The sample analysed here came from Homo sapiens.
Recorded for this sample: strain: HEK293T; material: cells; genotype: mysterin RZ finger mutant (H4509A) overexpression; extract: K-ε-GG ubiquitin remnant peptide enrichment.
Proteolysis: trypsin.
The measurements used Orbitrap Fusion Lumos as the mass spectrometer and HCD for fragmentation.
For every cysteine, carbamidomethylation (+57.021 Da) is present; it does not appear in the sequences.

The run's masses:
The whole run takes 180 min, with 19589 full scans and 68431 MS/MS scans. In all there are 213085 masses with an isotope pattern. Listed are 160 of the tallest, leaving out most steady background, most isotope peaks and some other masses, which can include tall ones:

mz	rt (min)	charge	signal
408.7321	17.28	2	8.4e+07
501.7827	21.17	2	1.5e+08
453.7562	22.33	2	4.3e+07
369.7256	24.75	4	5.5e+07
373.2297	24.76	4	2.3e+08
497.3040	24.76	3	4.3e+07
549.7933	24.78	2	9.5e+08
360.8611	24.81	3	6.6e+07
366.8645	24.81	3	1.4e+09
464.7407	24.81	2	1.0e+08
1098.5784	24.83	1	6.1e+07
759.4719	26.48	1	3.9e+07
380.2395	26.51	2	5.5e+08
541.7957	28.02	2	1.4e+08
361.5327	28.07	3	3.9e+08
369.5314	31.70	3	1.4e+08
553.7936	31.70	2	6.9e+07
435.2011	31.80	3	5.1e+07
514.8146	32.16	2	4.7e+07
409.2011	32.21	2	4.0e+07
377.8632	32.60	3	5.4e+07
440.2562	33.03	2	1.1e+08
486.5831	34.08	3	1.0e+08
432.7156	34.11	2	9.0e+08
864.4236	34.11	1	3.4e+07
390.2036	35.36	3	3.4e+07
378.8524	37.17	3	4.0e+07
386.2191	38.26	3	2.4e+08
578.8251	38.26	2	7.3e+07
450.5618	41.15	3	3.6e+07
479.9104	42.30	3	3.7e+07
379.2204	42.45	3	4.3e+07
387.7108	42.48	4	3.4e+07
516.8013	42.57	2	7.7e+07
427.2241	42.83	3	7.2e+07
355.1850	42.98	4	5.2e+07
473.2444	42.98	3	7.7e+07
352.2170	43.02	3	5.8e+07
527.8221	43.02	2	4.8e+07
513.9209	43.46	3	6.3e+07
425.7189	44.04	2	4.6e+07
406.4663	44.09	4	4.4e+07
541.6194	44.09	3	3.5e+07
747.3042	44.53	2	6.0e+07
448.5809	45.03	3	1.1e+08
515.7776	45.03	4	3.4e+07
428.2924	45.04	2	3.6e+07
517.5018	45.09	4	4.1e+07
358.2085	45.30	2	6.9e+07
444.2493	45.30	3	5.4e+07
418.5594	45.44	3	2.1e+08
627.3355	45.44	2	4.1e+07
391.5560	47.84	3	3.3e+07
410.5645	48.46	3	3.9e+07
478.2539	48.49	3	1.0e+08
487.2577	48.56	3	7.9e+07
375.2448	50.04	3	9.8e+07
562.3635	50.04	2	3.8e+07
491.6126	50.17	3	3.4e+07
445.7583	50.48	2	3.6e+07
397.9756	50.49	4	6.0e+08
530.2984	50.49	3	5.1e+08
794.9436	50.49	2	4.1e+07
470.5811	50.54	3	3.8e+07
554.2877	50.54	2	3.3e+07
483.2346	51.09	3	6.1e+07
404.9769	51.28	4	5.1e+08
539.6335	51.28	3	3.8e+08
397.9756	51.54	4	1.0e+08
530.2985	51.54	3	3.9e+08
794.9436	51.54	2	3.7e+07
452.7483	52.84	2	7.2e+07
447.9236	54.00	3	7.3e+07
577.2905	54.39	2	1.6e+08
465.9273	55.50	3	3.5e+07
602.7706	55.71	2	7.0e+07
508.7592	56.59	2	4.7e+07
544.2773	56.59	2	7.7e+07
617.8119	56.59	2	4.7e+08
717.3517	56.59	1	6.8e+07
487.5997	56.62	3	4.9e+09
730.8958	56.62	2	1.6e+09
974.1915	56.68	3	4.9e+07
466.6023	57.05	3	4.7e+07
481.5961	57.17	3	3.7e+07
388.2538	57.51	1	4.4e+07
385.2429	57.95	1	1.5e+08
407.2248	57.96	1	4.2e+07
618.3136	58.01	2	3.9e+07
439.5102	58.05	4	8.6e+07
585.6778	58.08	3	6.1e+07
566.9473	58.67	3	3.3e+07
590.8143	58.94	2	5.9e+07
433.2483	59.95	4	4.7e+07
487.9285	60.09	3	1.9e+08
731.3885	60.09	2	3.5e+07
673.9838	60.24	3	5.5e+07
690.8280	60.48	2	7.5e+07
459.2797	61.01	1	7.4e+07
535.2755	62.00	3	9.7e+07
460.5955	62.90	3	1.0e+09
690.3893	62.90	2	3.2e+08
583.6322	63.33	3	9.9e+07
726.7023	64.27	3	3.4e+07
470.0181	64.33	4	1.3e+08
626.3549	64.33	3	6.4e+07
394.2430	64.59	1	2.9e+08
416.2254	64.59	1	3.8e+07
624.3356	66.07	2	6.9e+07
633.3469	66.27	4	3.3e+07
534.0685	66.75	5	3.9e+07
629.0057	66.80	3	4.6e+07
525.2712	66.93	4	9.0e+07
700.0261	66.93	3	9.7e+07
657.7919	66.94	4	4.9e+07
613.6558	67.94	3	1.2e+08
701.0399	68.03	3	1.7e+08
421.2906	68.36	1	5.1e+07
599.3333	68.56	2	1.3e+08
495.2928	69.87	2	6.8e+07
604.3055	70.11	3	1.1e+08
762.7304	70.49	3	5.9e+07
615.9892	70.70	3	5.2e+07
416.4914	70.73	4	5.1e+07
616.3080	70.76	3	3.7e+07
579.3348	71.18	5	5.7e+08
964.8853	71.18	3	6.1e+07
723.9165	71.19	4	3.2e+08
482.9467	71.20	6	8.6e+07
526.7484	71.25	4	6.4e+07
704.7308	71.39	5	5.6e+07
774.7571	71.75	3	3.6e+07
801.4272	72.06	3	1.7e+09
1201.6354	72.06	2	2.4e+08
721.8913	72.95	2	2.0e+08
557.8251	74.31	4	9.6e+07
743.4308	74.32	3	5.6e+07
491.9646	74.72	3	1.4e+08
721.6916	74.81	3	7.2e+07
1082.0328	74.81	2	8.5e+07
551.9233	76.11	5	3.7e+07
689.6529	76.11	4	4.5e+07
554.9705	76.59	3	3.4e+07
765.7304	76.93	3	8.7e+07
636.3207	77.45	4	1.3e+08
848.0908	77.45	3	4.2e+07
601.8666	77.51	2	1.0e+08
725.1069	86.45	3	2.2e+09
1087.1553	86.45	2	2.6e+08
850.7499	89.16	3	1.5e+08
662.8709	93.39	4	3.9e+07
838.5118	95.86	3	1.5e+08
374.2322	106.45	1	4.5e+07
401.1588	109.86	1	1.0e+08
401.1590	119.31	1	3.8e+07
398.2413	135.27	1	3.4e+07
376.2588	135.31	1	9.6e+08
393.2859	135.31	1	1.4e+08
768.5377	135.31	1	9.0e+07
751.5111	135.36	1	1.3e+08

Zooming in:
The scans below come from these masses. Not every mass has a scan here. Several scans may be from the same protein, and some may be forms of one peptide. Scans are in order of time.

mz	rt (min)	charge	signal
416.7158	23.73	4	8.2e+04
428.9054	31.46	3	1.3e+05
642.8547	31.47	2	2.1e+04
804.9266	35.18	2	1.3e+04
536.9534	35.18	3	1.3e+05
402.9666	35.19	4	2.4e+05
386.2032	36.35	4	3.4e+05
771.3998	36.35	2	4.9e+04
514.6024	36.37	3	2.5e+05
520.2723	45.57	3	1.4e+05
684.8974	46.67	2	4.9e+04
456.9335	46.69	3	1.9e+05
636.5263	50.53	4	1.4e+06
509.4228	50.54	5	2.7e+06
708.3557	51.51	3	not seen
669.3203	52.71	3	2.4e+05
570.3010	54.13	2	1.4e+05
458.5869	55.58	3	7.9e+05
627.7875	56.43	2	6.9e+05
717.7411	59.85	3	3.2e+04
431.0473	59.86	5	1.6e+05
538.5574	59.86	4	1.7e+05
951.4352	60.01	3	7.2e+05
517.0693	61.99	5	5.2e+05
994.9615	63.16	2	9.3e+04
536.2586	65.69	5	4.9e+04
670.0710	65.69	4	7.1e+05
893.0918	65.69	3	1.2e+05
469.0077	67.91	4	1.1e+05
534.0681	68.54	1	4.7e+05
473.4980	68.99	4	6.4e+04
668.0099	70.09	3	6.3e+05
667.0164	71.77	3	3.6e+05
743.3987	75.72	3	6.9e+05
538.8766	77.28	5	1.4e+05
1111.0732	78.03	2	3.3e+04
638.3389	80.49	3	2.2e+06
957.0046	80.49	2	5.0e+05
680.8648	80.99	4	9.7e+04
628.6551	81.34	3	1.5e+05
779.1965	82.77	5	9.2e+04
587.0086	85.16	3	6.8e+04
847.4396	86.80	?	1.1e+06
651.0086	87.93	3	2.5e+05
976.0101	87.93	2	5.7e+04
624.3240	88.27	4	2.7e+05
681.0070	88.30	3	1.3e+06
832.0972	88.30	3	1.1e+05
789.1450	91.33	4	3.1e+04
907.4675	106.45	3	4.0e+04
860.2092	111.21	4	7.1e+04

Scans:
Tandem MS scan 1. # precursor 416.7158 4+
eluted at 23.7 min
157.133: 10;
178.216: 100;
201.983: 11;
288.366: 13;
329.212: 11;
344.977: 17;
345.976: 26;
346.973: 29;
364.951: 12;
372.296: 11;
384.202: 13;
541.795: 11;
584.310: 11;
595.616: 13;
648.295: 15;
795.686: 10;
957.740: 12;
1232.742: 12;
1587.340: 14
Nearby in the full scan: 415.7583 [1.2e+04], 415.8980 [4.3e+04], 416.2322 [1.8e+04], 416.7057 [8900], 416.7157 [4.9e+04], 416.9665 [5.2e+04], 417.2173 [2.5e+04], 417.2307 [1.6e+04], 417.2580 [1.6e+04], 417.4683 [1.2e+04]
Hits:
#1 VFSKFSNSNRHNAR (55%)
#2 another sequence or form (45%)
Protein: Zinc finger protein 735 (ZNF735, P0CB33), if the peptide is right
What each peak is:
  384.202 y6 2+
  584.310 b10 2+

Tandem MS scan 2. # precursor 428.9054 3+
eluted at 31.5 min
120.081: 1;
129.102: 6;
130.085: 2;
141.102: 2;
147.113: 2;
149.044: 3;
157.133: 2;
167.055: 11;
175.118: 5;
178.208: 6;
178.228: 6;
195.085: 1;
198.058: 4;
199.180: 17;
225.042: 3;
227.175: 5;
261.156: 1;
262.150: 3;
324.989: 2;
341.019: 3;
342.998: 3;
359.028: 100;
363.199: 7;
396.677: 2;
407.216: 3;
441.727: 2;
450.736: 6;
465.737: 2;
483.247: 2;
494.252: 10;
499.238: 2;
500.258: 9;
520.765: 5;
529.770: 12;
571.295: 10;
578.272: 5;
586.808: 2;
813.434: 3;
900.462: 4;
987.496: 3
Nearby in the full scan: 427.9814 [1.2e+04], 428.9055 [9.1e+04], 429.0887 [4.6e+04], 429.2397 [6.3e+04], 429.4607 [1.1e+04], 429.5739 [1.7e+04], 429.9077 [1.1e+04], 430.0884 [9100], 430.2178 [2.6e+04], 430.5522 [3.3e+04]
Hits:
#1 LLASSK[GG]AHTSR (99%)
Protein: Receptor-type tyrosine-protein phosphatase F (PTPRF, P10586)
What each peak is:
  175.118 y1
  262.150 y2
  363.199 y3
  500.258 y4
  571.295 y5
  813.434 y6
  407.216 y6 2+
  900.462 y7
  450.736 y7 2+
  987.496 y8
  494.252 y8 2+
  529.770 y9 2+
  227.175 b2
  441.727 y7-H2O 2+
  520.765 y9-H2O 2+
  199.180 a2

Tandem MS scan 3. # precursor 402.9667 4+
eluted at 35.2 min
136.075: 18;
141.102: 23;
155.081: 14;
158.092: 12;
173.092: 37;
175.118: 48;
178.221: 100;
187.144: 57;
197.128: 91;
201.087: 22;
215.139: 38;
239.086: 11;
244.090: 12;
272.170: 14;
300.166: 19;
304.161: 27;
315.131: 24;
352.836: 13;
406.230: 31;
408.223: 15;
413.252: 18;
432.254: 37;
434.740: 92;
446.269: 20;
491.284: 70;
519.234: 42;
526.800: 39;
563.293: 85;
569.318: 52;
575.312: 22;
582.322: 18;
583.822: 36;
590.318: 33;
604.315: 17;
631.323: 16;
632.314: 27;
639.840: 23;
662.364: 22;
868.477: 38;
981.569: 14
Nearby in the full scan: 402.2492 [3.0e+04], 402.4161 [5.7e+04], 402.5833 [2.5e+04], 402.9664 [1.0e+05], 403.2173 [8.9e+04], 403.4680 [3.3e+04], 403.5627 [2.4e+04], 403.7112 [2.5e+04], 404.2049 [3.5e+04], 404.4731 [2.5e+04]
Hits:
#1 EIAENALGK[GG]HKER (99%)
Protein: Heterogeneous nuclear ribonucleoprotein H3 (HNRNPH3, P31942)
What each peak is:
  175.118 y1
  304.161 y2
  432.254 y3
  569.318 y4
  406.230 y5 2+
  868.477 y6
  434.740 y6 2+
  981.569 y7
  491.284 y7 2+
  526.800 y8 2+
  583.822 y9 2+
  158.092 y1-NH3
  575.312 y9-NH3 2+
  639.840 y10-NH3 2+
  215.139 a2
  173.092 internal AE-CO
  201.087 internal AE
  272.170 internal GK[GG]-CO
  300.166 internal GK[GG]
  315.131 internal AEN
  413.252 internal LGK[GG]

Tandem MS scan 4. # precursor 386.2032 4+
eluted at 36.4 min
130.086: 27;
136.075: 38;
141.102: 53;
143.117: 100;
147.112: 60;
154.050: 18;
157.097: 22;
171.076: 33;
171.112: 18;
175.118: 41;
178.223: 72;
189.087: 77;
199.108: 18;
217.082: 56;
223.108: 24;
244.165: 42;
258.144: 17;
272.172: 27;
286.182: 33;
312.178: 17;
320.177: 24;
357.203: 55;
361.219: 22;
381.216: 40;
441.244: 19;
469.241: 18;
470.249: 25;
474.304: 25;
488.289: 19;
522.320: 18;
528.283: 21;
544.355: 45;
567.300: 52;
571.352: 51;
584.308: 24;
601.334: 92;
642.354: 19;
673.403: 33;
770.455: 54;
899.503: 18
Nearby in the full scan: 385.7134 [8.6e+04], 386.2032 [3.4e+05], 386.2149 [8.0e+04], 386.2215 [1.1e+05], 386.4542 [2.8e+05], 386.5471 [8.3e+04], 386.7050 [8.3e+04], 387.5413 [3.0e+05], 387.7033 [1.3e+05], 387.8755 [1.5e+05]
Hits:
#1 SESPK[GG]EPEQLRK (99%)
Protein: Heterogeneous nuclear ribonucleoprotein A1 (HNRNPA1, P09651) (or a close relative)
What each peak is:
  147.112 y1
  544.355 y4
  673.403 y5
  770.455 y6
  899.503 y7
  381.216 y8 3+
  217.082 b2
  130.086 y1-NH3
  286.182 y2-NH3
  441.244 y7-H2O 2+
  189.087 a2
  469.241 internal PK[GG]E

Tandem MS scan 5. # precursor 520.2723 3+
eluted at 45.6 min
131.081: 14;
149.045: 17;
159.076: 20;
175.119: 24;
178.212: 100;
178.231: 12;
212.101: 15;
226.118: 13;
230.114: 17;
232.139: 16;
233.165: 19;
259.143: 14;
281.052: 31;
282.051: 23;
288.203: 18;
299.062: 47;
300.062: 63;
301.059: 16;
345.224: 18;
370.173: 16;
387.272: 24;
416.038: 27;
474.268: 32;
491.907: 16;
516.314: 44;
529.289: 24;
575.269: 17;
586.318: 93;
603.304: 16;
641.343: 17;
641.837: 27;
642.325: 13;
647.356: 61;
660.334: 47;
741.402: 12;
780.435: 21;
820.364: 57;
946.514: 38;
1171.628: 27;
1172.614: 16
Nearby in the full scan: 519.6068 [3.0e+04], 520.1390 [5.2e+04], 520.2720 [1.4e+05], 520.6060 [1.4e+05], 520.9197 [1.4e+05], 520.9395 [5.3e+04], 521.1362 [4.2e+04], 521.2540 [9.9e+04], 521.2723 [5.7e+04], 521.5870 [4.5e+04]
Hits:
#1 TGTQPQGK[GG]MEVLR (99%)
Protein: Probable E3 ubiquitin-protein ligase DTX2 (DTX2, Q86UW9)
What each peak is:
  175.119 y1
  288.203 y2
  387.272 y3
  516.314 y4
  647.356 y5
  946.514 y7
  1171.628 y9
  586.318 y9 2+
  159.076 b2
  641.343 y10-H2O 2+
  641.837 y10-NH3 2+
  370.173 b4-H2O
  131.081 a2

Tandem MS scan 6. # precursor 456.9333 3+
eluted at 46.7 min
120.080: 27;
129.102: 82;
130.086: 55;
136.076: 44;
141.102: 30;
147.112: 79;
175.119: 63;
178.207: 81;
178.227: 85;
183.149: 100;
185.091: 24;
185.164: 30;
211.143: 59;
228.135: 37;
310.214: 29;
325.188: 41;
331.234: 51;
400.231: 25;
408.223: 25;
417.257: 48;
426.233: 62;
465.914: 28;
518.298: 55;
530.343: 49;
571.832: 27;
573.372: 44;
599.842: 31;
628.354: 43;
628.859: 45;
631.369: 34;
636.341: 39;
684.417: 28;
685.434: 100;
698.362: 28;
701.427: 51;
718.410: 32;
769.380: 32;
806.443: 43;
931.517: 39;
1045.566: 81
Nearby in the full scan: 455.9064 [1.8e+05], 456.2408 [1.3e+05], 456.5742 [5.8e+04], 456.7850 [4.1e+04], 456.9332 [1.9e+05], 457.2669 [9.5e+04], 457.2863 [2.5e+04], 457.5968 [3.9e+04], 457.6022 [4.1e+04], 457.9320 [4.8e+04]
Hits:
#1 IPLNTEQK[GG]ALK (99%)
Protein: Nuclear pore complex protein Nup85 (NUP85, Q9BW27)
What each peak is:
  147.112 y1
  331.234 y3
  573.372 y4
  701.427 y5
  931.517 y7
  1045.566 y8
  628.354 y10 2+
  211.143 b2
  129.102 y1-H2O
  130.086 y1-NH3
  183.149 a2
  325.188 internal PLN
  426.233 internal PLNT
  628.859 y10 2+ isotope

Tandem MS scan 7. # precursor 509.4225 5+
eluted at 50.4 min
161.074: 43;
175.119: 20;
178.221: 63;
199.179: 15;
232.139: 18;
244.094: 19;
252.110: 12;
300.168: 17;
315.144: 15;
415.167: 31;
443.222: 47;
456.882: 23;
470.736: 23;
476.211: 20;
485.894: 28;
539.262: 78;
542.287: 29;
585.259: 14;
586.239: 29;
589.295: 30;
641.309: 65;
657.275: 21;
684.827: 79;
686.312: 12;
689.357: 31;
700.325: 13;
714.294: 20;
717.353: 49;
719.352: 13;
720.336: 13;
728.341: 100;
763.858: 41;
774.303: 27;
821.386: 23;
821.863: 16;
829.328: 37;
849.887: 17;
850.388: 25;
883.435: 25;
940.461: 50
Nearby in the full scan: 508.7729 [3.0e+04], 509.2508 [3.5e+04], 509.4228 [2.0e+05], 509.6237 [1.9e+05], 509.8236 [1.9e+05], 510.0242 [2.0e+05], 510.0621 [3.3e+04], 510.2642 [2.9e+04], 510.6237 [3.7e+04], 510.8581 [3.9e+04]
Hits:
#1 GMGGHGYGGAGDASSGFHGGHFVHMR (99%)
Protein: Heterogeneous nuclear ribonucleoprotein H3 (HNRNPH3, P31942)
What each peak is:
  175.119 y1
  443.222 y3
  542.287 y4
  689.357 y5
  883.435 y7
  940.461 y8
  470.736 y8 2+
  539.262 y9 2+
  641.309 y11 2+
  684.827 y12 2+
  456.882 y12 3+
  728.341 y13 2+
  485.894 y13 3+
  763.858 y14 2+
  821.386 y15 2+
  849.887 y16 2+
  774.303 b9
  161.074 a2
  244.094 internal AGD
  252.110 internal GGH
  850.388 y16 2+ isotope

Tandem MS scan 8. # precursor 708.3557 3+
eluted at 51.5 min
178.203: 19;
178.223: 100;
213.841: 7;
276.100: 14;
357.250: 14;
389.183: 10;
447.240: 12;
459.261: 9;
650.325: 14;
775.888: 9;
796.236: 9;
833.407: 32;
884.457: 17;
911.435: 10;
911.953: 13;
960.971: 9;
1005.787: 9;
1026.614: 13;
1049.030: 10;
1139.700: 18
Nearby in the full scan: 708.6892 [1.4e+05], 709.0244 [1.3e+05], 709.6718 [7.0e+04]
Hits:
#1 TTVGVDGSLYK[GG]THPQYSR (90%)
Protein: Hexokinase-1 (HK1, P19367)
What each peak is:
  650.325 y5
  775.888 y12 2+
  833.407 y13 2+
  911.435 y15 2+
  960.971 y16 2+
  389.183 internal PQY

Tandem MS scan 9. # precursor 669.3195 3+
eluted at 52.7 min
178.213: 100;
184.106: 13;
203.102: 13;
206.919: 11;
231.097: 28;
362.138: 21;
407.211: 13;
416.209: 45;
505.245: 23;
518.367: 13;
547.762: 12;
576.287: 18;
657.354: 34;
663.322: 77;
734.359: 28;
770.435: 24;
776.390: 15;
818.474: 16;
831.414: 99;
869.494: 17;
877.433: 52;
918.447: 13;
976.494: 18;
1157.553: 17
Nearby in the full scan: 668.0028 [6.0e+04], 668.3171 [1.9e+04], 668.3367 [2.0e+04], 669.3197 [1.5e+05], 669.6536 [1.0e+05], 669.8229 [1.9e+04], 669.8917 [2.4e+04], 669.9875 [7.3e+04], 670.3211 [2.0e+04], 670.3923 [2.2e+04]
Hits:
#1 QMLSK[GG]EADASPASAGICR (90%)
Protein: Nuclear pore complex protein Nup85 (NUP85, Q9BW27)
What each peak is:
  505.245 y4
  576.287 y5
  663.322 y6
  734.359 y7
  918.447 y9
  831.414 b6
  416.209 b6 2+
  407.211 y8-H2O 2+
  1157.553 y12-H2O

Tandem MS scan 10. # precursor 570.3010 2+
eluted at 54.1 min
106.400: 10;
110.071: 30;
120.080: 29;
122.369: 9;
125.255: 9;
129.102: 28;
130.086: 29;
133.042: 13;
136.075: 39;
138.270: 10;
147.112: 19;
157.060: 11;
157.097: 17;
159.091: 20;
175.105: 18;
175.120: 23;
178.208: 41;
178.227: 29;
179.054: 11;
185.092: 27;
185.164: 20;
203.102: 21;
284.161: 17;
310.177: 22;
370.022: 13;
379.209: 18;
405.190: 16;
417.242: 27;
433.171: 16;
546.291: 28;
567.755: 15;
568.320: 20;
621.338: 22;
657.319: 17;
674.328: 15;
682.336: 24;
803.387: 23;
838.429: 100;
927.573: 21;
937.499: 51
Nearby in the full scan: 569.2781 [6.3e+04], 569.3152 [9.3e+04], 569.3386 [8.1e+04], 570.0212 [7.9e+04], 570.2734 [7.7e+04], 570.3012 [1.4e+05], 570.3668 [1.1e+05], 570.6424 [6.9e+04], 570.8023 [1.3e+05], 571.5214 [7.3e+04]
Hits:
#1 TTVGVDGSLYK (99%)
Protein: Hexokinase-1 (HK1, P19367)
What each peak is:
  147.112 y1
  310.177 y2
  284.161 y5 2+
  682.336 y6
  838.429 y8
  937.499 y9
  203.102 b2
  129.102 y1-H2O
  130.086 y1-NH3
  185.092 b2-H2O
  175.105 a2
  136.075 imm. Y

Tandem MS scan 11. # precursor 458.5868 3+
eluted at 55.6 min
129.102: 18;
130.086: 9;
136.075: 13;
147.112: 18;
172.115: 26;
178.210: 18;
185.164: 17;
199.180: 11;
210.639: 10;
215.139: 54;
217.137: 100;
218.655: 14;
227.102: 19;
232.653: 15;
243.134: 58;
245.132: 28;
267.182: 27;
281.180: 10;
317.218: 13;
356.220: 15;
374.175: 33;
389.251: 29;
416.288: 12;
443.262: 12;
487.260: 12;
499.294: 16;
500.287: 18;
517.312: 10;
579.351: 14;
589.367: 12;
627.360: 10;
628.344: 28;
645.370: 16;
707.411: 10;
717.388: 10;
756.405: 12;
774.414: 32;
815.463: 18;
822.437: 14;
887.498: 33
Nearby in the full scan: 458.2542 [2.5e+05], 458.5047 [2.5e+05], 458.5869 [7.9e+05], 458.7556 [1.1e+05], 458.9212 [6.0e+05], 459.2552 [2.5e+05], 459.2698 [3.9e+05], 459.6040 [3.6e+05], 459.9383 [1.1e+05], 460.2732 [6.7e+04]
Hits:
#1 MLEILEQQK[GG]K (99%)
Protein: Uridine 5'-monophosphate synthase (UMPS, P11172)
What each peak is:
  147.112 y1
  389.251 y2
  517.312 y3
  645.370 y4
  774.414 y5
  887.498 y6
  245.132 b2
  374.175 b3
  487.260 b4
  129.102 y1-H2O
  130.086 y1-NH3
  500.287 y3-NH3
  627.360 y4-H2O
  628.344 y4-NH3
  756.405 y5-H2O
  217.137 a2
  215.139 internal LE-CO
  243.134 internal LE
  356.220 internal LEI

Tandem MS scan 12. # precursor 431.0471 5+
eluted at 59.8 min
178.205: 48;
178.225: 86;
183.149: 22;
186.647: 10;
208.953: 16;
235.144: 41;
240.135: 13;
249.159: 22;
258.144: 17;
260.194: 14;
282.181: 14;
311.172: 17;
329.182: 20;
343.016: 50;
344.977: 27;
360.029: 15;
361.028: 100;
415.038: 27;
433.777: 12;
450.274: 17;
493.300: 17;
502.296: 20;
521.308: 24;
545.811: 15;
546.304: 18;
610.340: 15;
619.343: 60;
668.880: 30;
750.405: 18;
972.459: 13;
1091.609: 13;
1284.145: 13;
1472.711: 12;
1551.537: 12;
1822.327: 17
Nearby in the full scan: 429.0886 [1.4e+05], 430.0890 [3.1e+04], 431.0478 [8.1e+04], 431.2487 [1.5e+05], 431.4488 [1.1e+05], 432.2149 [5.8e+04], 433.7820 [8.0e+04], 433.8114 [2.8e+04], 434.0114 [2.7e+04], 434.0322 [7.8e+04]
Hits:
#1 EKPLALYVFSHNHK[GG]LIK (85%)
#2 another sequence or form (15%)
Protein: Aldehyde dehydrogenase family 3 member A2 (ALDH3A2, P51648)
What each peak is:
  260.194 y2
  502.296 y7 2+
  545.811 y8 2+
  619.343 y9 2+
  668.880 y10 2+
  750.405 y11 2+
  258.144 b2
  610.340 y9-H2O 2+
  240.135 b2-H2O
  450.274 b4-H2O
  521.308 b5-H2O
  282.181 internal PLA

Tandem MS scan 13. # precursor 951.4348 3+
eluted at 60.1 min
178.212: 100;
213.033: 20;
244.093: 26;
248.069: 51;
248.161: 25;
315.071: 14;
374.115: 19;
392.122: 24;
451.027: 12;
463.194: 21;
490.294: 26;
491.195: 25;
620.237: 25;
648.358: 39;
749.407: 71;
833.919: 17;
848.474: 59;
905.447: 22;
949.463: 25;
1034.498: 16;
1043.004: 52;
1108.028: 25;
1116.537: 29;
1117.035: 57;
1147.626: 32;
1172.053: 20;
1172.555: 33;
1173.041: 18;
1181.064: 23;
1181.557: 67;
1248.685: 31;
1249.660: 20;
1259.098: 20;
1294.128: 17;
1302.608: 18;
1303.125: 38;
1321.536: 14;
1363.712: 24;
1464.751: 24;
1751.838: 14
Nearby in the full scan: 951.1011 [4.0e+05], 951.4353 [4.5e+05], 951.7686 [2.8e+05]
Hits: no confident match

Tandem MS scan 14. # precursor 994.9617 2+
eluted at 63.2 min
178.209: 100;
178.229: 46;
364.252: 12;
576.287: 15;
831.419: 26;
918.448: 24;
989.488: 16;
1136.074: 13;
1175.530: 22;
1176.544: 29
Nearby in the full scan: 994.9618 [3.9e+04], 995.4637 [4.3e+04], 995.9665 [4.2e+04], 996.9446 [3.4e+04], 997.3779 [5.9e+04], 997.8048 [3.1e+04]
Hits:
#1 [Gln->pyro-Glu]-QMLSK[GG]EADASPASAGICR (90%)
Protein: Nuclear pore complex protein Nup85 (NUP85, Q9BW27)
What each peak is:
  576.287 y5
  831.419 y8
  918.448 y9
  989.488 y10
  1175.530 y12

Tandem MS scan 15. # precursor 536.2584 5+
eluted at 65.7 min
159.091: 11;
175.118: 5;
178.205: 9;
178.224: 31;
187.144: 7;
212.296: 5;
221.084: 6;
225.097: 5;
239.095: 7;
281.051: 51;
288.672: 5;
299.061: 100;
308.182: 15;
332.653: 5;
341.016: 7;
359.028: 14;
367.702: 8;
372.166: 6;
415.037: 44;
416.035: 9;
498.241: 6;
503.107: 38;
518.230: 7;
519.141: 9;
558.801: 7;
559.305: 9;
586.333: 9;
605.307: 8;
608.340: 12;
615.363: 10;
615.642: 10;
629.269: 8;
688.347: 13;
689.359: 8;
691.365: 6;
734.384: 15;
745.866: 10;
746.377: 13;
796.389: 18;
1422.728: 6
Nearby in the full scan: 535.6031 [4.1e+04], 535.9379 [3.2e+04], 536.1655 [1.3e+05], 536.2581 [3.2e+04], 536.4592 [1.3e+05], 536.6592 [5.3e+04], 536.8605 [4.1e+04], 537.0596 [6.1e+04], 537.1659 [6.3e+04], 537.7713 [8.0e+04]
Hits:
#1 SHFEQWGTLTDCVVMRDPNTKR (90%)
Protein: Heterogeneous nuclear ribonucleoprotein A1 (HNRNPA1, P09651) (or a close relative)
What each peak is:
  175.118 y1
  615.363 y5
  308.182 y5 2+
  558.801 y9 2+
  608.340 y10 2+
  688.347 y11 2+
  745.866 y12 2+
  796.389 y13 2+
  225.097 b2
  372.166 b3
  629.269 b5
  159.091 imm. W
  559.305 y9 2+ isotope

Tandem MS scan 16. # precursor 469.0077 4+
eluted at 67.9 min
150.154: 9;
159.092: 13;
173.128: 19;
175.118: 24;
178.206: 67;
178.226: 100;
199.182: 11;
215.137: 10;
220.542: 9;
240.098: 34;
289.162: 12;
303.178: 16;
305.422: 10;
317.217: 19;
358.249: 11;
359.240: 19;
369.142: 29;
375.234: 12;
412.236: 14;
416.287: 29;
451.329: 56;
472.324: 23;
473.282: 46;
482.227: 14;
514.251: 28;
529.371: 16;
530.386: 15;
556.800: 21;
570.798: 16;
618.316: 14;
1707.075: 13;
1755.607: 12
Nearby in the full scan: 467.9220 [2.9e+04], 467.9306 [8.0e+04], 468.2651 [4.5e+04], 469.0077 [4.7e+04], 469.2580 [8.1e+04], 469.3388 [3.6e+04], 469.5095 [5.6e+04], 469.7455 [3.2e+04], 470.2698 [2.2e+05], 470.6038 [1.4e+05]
Hits:
#1 K[GG]LFNESHGIFLGLQR (90%)
Protein: Nuclear pore complex protein Nup85 (NUP85, Q9BW27)
What each peak is:
  175.118 y1
  303.178 y2
  473.282 y4
  514.251 b8 2+
  570.798 b9 2+

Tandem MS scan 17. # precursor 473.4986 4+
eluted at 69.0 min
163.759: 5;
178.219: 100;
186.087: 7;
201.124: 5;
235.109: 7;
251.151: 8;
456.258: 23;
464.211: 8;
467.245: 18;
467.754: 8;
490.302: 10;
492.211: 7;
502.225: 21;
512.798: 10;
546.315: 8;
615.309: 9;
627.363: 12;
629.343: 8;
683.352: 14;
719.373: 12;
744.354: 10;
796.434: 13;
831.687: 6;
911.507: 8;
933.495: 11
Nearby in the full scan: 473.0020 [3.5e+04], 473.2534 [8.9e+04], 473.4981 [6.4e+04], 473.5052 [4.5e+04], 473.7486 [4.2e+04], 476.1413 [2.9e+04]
Hits:
#1 TGEGFIDFIGQVHK[GG]TK (85%)
#2 another sequence or form (15%)
Protein: Receptor-type tyrosine-protein phosphatase F (PTPRF, P10586)
What each peak is:
  490.302 y3
  627.363 y4
  911.507 y7
  456.258 y7 2+
  512.798 y8 2+
  492.211 b5

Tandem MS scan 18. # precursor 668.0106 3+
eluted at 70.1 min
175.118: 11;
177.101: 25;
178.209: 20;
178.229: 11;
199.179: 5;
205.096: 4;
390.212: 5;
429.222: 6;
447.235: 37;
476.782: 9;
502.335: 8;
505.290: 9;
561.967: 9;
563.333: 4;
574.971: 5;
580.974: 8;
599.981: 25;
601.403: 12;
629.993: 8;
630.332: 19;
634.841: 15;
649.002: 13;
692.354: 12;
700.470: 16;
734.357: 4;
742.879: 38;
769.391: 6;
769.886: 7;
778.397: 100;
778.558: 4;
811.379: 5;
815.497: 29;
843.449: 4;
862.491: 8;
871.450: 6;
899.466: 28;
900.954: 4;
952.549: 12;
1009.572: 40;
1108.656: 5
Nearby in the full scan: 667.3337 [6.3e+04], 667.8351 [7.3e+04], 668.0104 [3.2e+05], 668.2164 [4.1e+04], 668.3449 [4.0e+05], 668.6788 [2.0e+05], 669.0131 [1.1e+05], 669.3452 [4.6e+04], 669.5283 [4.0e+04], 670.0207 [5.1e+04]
Hits:
#1 GFK[GG]ATDCVGHDVVTLLR (99%)
Protein: Hexokinase-1 (HK1, P19367)
What each peak is:
  175.118 y1
  502.335 y4
  601.403 y5
  700.470 y6
  815.497 y7
  952.549 y8
  476.782 y8 2+
  1009.572 y9
  505.290 y9 2+
  634.841 y11 2+
  692.354 y12 2+
  742.879 y13 2+
  778.397 y14 2+
  899.466 y15 2+
  599.981 y15 3+
  649.002 y16 3+
  205.096 b2
  447.235 b3
  769.391 y14-H2O 2+
  769.886 y14-NH3 2+
  429.222 b3-H2O
  177.101 a2
  390.212 internal FK[GG]

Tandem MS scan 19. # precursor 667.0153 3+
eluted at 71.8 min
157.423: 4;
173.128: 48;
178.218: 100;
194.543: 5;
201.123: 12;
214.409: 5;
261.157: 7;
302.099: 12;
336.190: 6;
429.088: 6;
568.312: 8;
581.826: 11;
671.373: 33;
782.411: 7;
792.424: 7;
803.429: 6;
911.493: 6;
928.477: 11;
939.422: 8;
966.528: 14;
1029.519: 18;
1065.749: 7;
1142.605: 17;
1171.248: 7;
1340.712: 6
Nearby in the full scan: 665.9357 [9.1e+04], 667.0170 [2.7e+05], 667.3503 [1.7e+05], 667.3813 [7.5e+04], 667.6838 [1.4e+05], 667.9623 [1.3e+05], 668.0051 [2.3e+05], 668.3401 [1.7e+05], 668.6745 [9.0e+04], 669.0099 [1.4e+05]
Hits:
#1 SLDDALK[GG]LTEQPELANK (90%)
Protein: Dihydrofolate reductase (DHFR, P00374)
What each peak is:
  261.157 y2
  671.373 y6
  336.190 y6 2+
  928.477 y8
  1029.519 y9
  1142.605 y10
  201.123 b2
  782.411 y7-NH3
  173.128 a2
  302.099 internal DDA

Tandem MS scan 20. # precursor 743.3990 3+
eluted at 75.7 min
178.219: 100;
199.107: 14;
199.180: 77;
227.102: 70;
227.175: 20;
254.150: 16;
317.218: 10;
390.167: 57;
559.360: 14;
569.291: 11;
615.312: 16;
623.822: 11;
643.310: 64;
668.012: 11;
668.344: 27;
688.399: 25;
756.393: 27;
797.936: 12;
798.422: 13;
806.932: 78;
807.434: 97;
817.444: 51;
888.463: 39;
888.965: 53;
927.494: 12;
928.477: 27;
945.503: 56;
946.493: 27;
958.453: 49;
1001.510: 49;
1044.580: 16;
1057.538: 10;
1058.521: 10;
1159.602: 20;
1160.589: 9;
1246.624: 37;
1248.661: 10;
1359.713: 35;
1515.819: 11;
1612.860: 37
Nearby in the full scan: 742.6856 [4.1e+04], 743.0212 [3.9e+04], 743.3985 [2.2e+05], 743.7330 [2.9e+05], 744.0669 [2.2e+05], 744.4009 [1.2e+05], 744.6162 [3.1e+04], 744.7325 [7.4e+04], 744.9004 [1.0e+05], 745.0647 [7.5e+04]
Hits:
#1 LLPEYPGVLSDVQEEK[GG]GIK (99%)
Protein: Dihydrofolate reductase (DHFR, P00374)
What each peak is:
  317.218 y3
  559.360 y4
  688.399 y5
  817.444 y6
  945.503 y7
  1044.580 y8
  1159.602 y9
  1246.624 y10
  623.822 y10 2+
  1359.713 y11
  1515.819 y13
  1612.860 y14
  806.932 y14 2+
  888.463 y15 2+
  1001.510 y17 2+
  668.012 y17 3+
  227.175 b2
  927.494 y7-H2O
  928.477 y7-NH3
  615.312 y10-NH3 2+
  797.936 y14-H2O 2+
  798.422 y14-NH3 2+
  199.180 a2
  199.107 internal PE-CO
  227.102 internal PE
  254.150 internal PGV
  390.167 internal PEY
  569.291 internal PGVLSD
  643.310 internal PEYPGV
  807.434 y14 2+ isotope
  888.965 y15 2+ isotope

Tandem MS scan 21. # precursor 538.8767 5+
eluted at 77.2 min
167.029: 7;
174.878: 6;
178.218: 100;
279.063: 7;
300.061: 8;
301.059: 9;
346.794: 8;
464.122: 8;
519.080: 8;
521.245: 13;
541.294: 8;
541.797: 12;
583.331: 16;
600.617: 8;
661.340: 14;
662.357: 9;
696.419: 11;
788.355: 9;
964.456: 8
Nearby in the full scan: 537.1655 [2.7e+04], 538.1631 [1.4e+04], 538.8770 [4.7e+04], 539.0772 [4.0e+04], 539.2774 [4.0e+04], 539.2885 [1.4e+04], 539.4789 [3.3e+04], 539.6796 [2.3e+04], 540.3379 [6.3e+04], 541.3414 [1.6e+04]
Hits:
#1 STGEAFVQFASK[GG]EIAENALGK[GG]HK (30%)
#2 another sequence or form (70%)
Protein: Heterogeneous nuclear ribonucleoprotein H3 (HNRNPH3, P31942), if the peptide is right
What each peak is:
  583.331 y4
  696.419 y5
  541.294 y9 2+
  662.357 y11 2+

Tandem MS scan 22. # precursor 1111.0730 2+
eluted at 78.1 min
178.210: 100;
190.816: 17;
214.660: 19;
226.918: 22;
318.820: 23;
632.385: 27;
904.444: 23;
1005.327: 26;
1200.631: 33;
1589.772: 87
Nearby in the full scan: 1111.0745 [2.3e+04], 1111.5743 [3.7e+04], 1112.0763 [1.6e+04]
Hits:
#1 YK[GG]LLPEYPGVLSDVQEEK (60%)
#2 another sequence or form (40%)
Protein: Dihydrofolate reductase (DHFR, P00374), if the peptide is right
What each peak is:
  1200.631 y11
  1589.772 y14
  632.385 b4

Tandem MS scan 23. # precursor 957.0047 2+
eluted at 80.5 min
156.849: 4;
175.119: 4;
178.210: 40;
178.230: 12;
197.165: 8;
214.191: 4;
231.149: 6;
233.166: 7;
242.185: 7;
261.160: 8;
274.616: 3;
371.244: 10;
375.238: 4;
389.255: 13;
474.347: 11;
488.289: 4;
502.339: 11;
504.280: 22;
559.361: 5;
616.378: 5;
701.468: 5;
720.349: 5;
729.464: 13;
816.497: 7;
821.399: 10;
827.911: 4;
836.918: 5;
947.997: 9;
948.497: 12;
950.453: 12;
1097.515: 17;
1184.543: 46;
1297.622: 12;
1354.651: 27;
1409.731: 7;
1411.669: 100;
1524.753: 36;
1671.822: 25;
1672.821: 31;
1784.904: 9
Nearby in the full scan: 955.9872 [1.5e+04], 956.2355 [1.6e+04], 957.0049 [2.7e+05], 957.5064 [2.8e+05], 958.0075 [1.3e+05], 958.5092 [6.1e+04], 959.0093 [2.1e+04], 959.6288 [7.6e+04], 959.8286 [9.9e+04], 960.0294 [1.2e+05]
Hits:
#1 KLFIGGLSFETTDESLR (99%)
Protein: Heterogeneous nuclear ribonucleoprotein A1 (HNRNPA1, P09651) (or a close relative)
What each peak is:
  175.119 y1
  375.238 y3
  504.280 y4
  720.349 y6
  821.399 y7
  950.453 y8
  1097.515 y9
  1184.543 y10
  1297.622 y11
  1354.651 y12
  1411.669 y13
  1524.753 y14
  1671.822 y15
  1784.904 y16
  242.185 b2
  389.255 b3
  502.339 b4
  559.361 b5
  616.378 b6
  729.464 b7
  816.497 b8
  1409.731 b13
  827.911 y15-NH3 2+
  371.244 b3-H2O
  214.191 a2
  474.347 a4
  701.468 a7
  947.997 precursor-H2O 2+
  948.497 precursor-NH3 2+
  233.166 internal LF-CO
  261.160 internal LF
  1672.821 y15 isotope

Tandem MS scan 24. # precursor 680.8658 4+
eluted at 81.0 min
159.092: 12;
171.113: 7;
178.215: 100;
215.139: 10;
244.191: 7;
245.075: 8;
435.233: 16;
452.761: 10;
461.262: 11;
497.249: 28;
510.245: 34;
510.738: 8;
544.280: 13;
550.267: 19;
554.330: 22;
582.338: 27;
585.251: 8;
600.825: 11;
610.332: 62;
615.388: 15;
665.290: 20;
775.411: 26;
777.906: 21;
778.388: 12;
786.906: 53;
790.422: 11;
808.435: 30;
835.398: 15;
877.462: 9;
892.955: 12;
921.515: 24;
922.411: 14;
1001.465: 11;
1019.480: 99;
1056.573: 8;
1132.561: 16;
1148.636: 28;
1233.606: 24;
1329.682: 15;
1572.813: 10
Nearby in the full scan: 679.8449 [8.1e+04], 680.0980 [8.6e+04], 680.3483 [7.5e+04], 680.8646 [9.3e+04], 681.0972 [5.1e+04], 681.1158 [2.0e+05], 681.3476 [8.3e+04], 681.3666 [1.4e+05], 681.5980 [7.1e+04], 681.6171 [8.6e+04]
Hits:
#1 GRDPALPTLLNPK[GG]TLPSGLDDYPR (99%)
Protein: Mannosyl-oligosaccharide glucosidase (MOGS, Q13724)
What each peak is:
  435.233 y3
  550.267 y4
  665.290 y5
  778.388 y6
  835.398 y7
  922.411 y8
  1019.480 y9
  510.245 y9 2+
  1132.561 y10
  1233.606 y11
  1572.813 y13
  786.906 y13 2+
  497.249 b5
  610.332 b6
  808.435 b8
  921.515 b9
  461.262 b9 2+
  1148.636 b11
  1001.465 y9-H2O
  777.906 y13-H2O 2+
  790.422 b8-H2O
  582.338 a6
  171.113 internal GL
  215.139 internal TL
  554.330 internal PK[GG]TL
  585.251 internal PSGLDD

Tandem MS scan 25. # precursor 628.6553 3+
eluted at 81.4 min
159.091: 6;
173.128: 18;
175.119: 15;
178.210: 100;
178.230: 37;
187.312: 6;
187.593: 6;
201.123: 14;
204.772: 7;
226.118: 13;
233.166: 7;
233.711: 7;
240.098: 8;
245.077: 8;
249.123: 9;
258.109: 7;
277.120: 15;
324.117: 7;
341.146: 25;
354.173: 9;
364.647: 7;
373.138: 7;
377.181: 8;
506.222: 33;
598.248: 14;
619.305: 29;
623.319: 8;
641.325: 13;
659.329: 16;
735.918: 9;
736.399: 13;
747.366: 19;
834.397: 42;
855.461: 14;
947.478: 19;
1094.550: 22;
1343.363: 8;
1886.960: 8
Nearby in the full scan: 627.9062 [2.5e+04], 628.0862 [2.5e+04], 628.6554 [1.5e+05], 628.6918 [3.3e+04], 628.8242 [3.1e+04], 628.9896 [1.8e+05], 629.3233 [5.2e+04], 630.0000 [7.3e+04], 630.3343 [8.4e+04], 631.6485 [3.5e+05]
Hits:
#1 GIFETK[GG]FLSQIESDR (99%)
Protein: Hexokinase-1 (HK1, P19367) (or a close relative)
What each peak is:
  175.119 y1
  377.181 y3
  506.222 y4
  619.305 y5
  747.366 y6
  834.397 y7
  947.478 y8
  1094.550 y9

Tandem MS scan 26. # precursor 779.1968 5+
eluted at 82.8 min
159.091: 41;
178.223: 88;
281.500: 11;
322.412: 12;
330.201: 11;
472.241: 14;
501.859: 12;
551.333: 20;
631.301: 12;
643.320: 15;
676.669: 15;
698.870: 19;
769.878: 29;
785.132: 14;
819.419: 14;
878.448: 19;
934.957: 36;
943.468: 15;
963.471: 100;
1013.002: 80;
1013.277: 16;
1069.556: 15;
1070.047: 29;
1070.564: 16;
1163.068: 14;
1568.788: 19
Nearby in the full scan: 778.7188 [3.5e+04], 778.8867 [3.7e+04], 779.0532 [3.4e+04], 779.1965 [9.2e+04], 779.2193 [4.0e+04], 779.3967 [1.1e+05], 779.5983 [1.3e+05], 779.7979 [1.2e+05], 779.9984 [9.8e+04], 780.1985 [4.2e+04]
Hits:
#1 LTEQPELANKVDMVWIVGGSSVYK[GG]EAMNHPGHLK (80%)
#2 LTEQPELANKVDMVWIVGGSSVYKEAMNHPGHLK[GG] (5%)
Protein: Dihydrofolate reductase (DHFR, P00374)
What each peak is (top candidate):
  551.333 y5
  769.878 y12 2+
  819.419 y13 2+
  934.957 y16 2+
  963.471 y17 2+
  1013.002 y18 2+
  1069.556 y19 2+
  472.241 b4
  1568.788 b14
  159.091 imm. W

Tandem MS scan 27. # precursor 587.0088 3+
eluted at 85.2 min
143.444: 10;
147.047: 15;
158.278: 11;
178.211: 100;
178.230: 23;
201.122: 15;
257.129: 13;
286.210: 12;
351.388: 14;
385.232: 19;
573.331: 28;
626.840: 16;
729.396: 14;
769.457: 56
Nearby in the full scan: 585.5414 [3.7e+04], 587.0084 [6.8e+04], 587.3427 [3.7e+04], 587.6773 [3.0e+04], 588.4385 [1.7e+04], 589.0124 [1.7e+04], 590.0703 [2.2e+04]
Hits:
#1 LSSLK[GG]FSLPVDLAVR (60%)
#2 another sequence or form (40%)
Protein: RUN domain-containing protein 1 (RUNDC1, Q96C34), if the peptide is right
What each peak is:
  573.331 y5
  769.457 y7
  385.232 y7 2+
  201.122 b2

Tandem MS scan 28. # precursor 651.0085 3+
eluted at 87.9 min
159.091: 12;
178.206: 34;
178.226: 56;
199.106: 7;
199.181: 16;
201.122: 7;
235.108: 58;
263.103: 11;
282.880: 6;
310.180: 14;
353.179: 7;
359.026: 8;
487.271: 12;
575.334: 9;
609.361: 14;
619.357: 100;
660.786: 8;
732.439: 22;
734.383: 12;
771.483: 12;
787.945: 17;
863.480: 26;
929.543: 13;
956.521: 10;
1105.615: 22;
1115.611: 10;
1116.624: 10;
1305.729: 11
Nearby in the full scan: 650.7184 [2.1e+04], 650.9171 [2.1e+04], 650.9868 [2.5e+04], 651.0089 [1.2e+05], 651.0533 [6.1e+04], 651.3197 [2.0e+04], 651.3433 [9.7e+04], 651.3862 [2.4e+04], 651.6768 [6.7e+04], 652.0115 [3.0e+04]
Hits:
#1 DFNPTATVK[GG]MLPTFVR (90%)
Protein: Hexokinase-1 (HK1, P19367)
What each peak is:
  619.357 y5
  310.180 y5 2+
  732.439 y6
  863.480 y7
  1105.615 y8
  1305.729 y10
  787.945 y13 2+
  263.103 b2
  235.108 a2
  199.106 internal PT
  201.122 internal TV
  487.271 internal K[GG]ML

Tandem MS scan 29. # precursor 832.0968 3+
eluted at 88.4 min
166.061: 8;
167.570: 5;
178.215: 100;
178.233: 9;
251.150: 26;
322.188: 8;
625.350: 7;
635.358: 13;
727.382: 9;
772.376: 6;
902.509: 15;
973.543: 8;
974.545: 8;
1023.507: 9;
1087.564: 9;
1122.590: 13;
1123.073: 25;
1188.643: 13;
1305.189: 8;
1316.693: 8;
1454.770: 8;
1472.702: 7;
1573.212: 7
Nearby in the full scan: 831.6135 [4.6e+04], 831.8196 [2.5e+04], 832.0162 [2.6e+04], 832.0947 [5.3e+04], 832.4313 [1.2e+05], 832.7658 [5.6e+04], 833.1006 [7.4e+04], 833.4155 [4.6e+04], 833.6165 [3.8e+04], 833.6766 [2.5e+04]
Hits:
#1 LHAWFSWLHQSQAGPLPLSYR (90%)
Protein: Mannosyl-oligosaccharide glucosidase (MOGS, Q13724)
What each peak is:
  635.358 y5
  902.509 y8
  973.543 y9
  1188.643 y11
  1316.693 y12
  727.382 y13 2+
  1122.590 y19 2+
  251.150 b2
  322.188 b3
  1023.507 b8-H2O
  974.545 y9 isotope

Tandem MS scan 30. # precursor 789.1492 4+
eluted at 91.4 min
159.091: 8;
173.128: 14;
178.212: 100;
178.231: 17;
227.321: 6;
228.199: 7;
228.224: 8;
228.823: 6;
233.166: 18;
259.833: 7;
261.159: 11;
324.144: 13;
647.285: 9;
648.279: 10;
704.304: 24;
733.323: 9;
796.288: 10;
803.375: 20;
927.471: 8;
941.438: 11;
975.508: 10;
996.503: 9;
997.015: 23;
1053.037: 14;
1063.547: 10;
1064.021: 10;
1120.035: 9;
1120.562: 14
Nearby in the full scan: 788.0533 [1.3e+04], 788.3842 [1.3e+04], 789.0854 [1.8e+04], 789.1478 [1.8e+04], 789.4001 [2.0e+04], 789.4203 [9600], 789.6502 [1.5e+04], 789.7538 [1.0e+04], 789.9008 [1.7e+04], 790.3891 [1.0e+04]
Hits:
#1 GLDYFKPWLSSDTK[GG]QPFILVGPEGCGK (35%)
#2 GLDYFK[GG]PWLSSDTKQPFILVGPEGCGK (25%)
#3 another sequence or form (40%)
Protein: Cytoplasmic dynein 2 heavy chain 1 (DYNC2H1, Q8NCM8), if the peptide is right
What each peak is (top candidate):
  647.285 y6
  324.144 y6 2+
  704.304 y7
  803.375 y8
  1120.562 b9
  159.091 imm. W

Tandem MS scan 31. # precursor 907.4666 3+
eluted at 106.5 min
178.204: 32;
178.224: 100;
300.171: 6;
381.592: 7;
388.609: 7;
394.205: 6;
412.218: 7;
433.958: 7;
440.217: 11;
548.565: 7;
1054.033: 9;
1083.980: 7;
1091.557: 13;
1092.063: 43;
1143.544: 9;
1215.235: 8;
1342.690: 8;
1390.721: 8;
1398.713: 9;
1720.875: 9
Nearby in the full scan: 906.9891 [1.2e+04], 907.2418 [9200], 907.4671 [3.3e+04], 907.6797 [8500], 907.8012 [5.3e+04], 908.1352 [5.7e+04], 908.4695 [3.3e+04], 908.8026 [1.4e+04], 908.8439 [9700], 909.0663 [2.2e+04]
Hits:
#1 ENPVVPIGCLATAAALTYGLYSFHR (60%)
#2 another sequence or form (40%)
Protein: HIG1 domain family member 2A, mitochondrial (HIGD2A, Q9BW72), if the peptide is right
What each peak is:
  1143.544 y9
  1398.713 y12
  1091.557 y20 2+
  440.217 b4
  412.218 a4

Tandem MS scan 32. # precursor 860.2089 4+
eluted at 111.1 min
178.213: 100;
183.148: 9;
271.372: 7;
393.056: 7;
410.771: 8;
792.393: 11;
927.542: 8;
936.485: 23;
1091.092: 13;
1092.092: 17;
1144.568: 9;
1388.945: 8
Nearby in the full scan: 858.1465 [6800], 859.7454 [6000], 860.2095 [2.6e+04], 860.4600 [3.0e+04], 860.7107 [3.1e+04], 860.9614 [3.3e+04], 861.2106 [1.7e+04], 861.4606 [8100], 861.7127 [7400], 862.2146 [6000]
Hits:
#1 VMQEEIFGPILPIVPVK[GG]NVDEAINFINER (60%)
#2 another sequence or form (40%)
Protein: Aldehyde dehydrogenase family 3 member A2 (ALDH3A2, P51648), if the peptide is right
What each peak is:
  792.393 y6
  936.485 y15 2+
  1091.092 y18 2+
  1144.568 b10

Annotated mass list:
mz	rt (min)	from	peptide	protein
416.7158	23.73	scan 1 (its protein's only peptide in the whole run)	VFSKFSNSNRHNAR (uncertain)	ZNF735, if the peptide is right (rests on one peptide)
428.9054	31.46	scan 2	LLASSK[GG]AHTSR	PTPRF
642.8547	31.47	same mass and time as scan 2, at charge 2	LLASSK[GG]AHTSR	PTPRF
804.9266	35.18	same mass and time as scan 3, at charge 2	EIAENALGK[GG]HKER	HNRNPH3
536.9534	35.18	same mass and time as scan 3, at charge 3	EIAENALGK[GG]HKER	HNRNPH3
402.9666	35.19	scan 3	EIAENALGK[GG]HKER	HNRNPH3
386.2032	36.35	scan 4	SESPK[GG]EPEQLRK	HNRNPA1 (or a close relative)
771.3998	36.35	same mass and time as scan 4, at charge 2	SESPK[GG]EPEQLRK	HNRNPA1 (or a close relative)
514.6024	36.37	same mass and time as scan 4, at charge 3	SESPK[GG]EPEQLRK	HNRNPA1 (or a close relative)
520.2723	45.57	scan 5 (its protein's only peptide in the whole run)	TGTQPQGK[GG]MEVLR	DTX2 (rests on one peptide)
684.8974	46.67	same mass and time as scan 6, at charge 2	IPLNTEQK[GG]ALK	NUP85
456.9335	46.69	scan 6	IPLNTEQK[GG]ALK	NUP85
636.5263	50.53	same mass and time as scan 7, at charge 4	GMGGHGYGGAGDASSGFHGGHFVHMR	HNRNPH3
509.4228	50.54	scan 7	GMGGHGYGGAGDASSGFHGGHFVHMR	HNRNPH3
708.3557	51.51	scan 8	TTVGVDGSLYK[GG]THPQYSR	HK1
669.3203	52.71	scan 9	QMLSK[GG]EADASPASAGICR	NUP85
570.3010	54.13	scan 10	TTVGVDGSLYK	HK1
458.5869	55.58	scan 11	MLEILEQQK[GG]K	UMPS
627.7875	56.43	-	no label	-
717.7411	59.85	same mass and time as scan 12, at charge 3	EKPLALYVFSHNHK[GG]LIK	ALDH3A2
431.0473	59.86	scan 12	EKPLALYVFSHNHK[GG]LIK	ALDH3A2
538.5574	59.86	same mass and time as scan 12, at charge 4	EKPLALYVFSHNHK[GG]LIK	ALDH3A2
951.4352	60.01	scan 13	no label	-
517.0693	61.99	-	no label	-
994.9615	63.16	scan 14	[Gln->pyro-Glu]-QMLSK[GG]EADASPASAGICR	NUP85
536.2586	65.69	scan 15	SHFEQWGTLTDCVVMRDPNTKR	HNRNPA1 (or a close relative)
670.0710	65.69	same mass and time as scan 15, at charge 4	SHFEQWGTLTDCVVMRDPNTKR	HNRNPA1 (or a close relative)
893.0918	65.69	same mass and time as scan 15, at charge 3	SHFEQWGTLTDCVVMRDPNTKR	HNRNPA1 (or a close relative)
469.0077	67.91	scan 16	K[GG]LFNESHGIFLGLQR	NUP85
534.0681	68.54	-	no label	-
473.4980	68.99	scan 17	TGEGFIDFIGQVHK[GG]TK	PTPRF
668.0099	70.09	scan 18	GFK[GG]ATDCVGHDVVTLLR	HK1
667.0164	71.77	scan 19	SLDDALK[GG]LTEQPELANK	DHFR
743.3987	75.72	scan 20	LLPEYPGVLSDVQEEK[GG]GIK	DHFR
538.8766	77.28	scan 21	STGEAFVQFASK[GG]EIAENALGK[GG]HK (only a guess)	HNRNPH3, if the peptide is right
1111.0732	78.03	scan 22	YK[GG]LLPEYPGVLSDVQEEK (uncertain)	DHFR, if the peptide is right
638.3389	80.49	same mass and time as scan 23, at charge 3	KLFIGGLSFETTDESLR	HNRNPA1 (or a close relative)
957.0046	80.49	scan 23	KLFIGGLSFETTDESLR	HNRNPA1 (or a close relative)
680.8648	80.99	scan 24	GRDPALPTLLNPK[GG]TLPSGLDDYPR	MOGS
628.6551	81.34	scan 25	GIFETK[GG]FLSQIESDR	HK1 (or a close relative)
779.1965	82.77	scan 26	LTEQPELANKVDMVWIVGGSSVYK[GG]EAMNHPGHLK (site uncertain)	DHFR
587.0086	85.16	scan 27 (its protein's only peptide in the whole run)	LSSLK[GG]FSLPVDLAVR (uncertain)	RUNDC1, if the peptide is right (rests on one peptide)
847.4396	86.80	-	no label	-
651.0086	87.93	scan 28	DFNPTATVK[GG]MLPTFVR	HK1
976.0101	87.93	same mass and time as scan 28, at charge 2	DFNPTATVK[GG]MLPTFVR	HK1
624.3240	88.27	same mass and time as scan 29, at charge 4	LHAWFSWLHQSQAGPLPLSYR	MOGS
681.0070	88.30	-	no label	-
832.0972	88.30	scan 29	LHAWFSWLHQSQAGPLPLSYR	MOGS
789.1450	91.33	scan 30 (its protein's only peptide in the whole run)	GLDYFKPWLSSDTK[GG]QPFILVGPEGCGK (only a guess)	DYNC2H1, if the peptide is right (rests on one peptide)
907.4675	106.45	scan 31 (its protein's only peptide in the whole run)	ENPVVPIGCLATAAALTYGLYSFHR (uncertain)	HIGD2A, if the peptide is right (rests on one peptide)
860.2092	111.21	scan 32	VMQEEIFGPILPIVPVK[GG]NVDEAINFINER (uncertain)	ALDH3A2, if the peptide is right

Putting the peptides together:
- Scans 2 and 17: 2 peptides of Receptor-type tyrosine-protein phosphatase F (PTPRF, P10586). These scans cover residues 1645-1655 and 1811-1826 of its 1907 residues.
- Scans 3 and 7: 2 peptides of Heterogeneous nuclear ribonucleoprotein H3 (HNRNPH3, P31942). These scans cover residues 68-80 and 175-200 of its 346 residues. Scan 21 may belong here too.
- Scans 4, 15 and 23: 3 peptides of Heterogeneous nuclear ribonucleoprotein A1 (HNRNPA1, P09651). These scans cover residues 4-53 of its 372 residues. Each could also come from a close relative.
- Scans 6, 9, 14 and 16: 3 peptides of Nuclear pore complex protein Nup85 (NUP85, Q9BW27). These scans cover residues 70-84, 214-231 and 442-452 of its 656 residues.
- Scans 8, 10, 18, 25 and 28: 5 peptides of Hexokinase-1 (HK1, P19367). These scans cover residues 54-69, 408-425, 622-638 and 780-794 of its 917 residues. 1 of the peptides could also come from a close relative.
- Scans 19, 20 and 26: 3 peptides of Dihydrofolate reductase (DHFR, P00374). These scans cover residues 93-133 and 159-177 of its 187 residues. Scan 22 may belong here too.
- Scans 24 and 29: 2 peptides of Mannosyl-oligosaccharide glucosidase (MOGS, Q13724). These scans cover residues 541-561 and 564-587 of its 837 residues.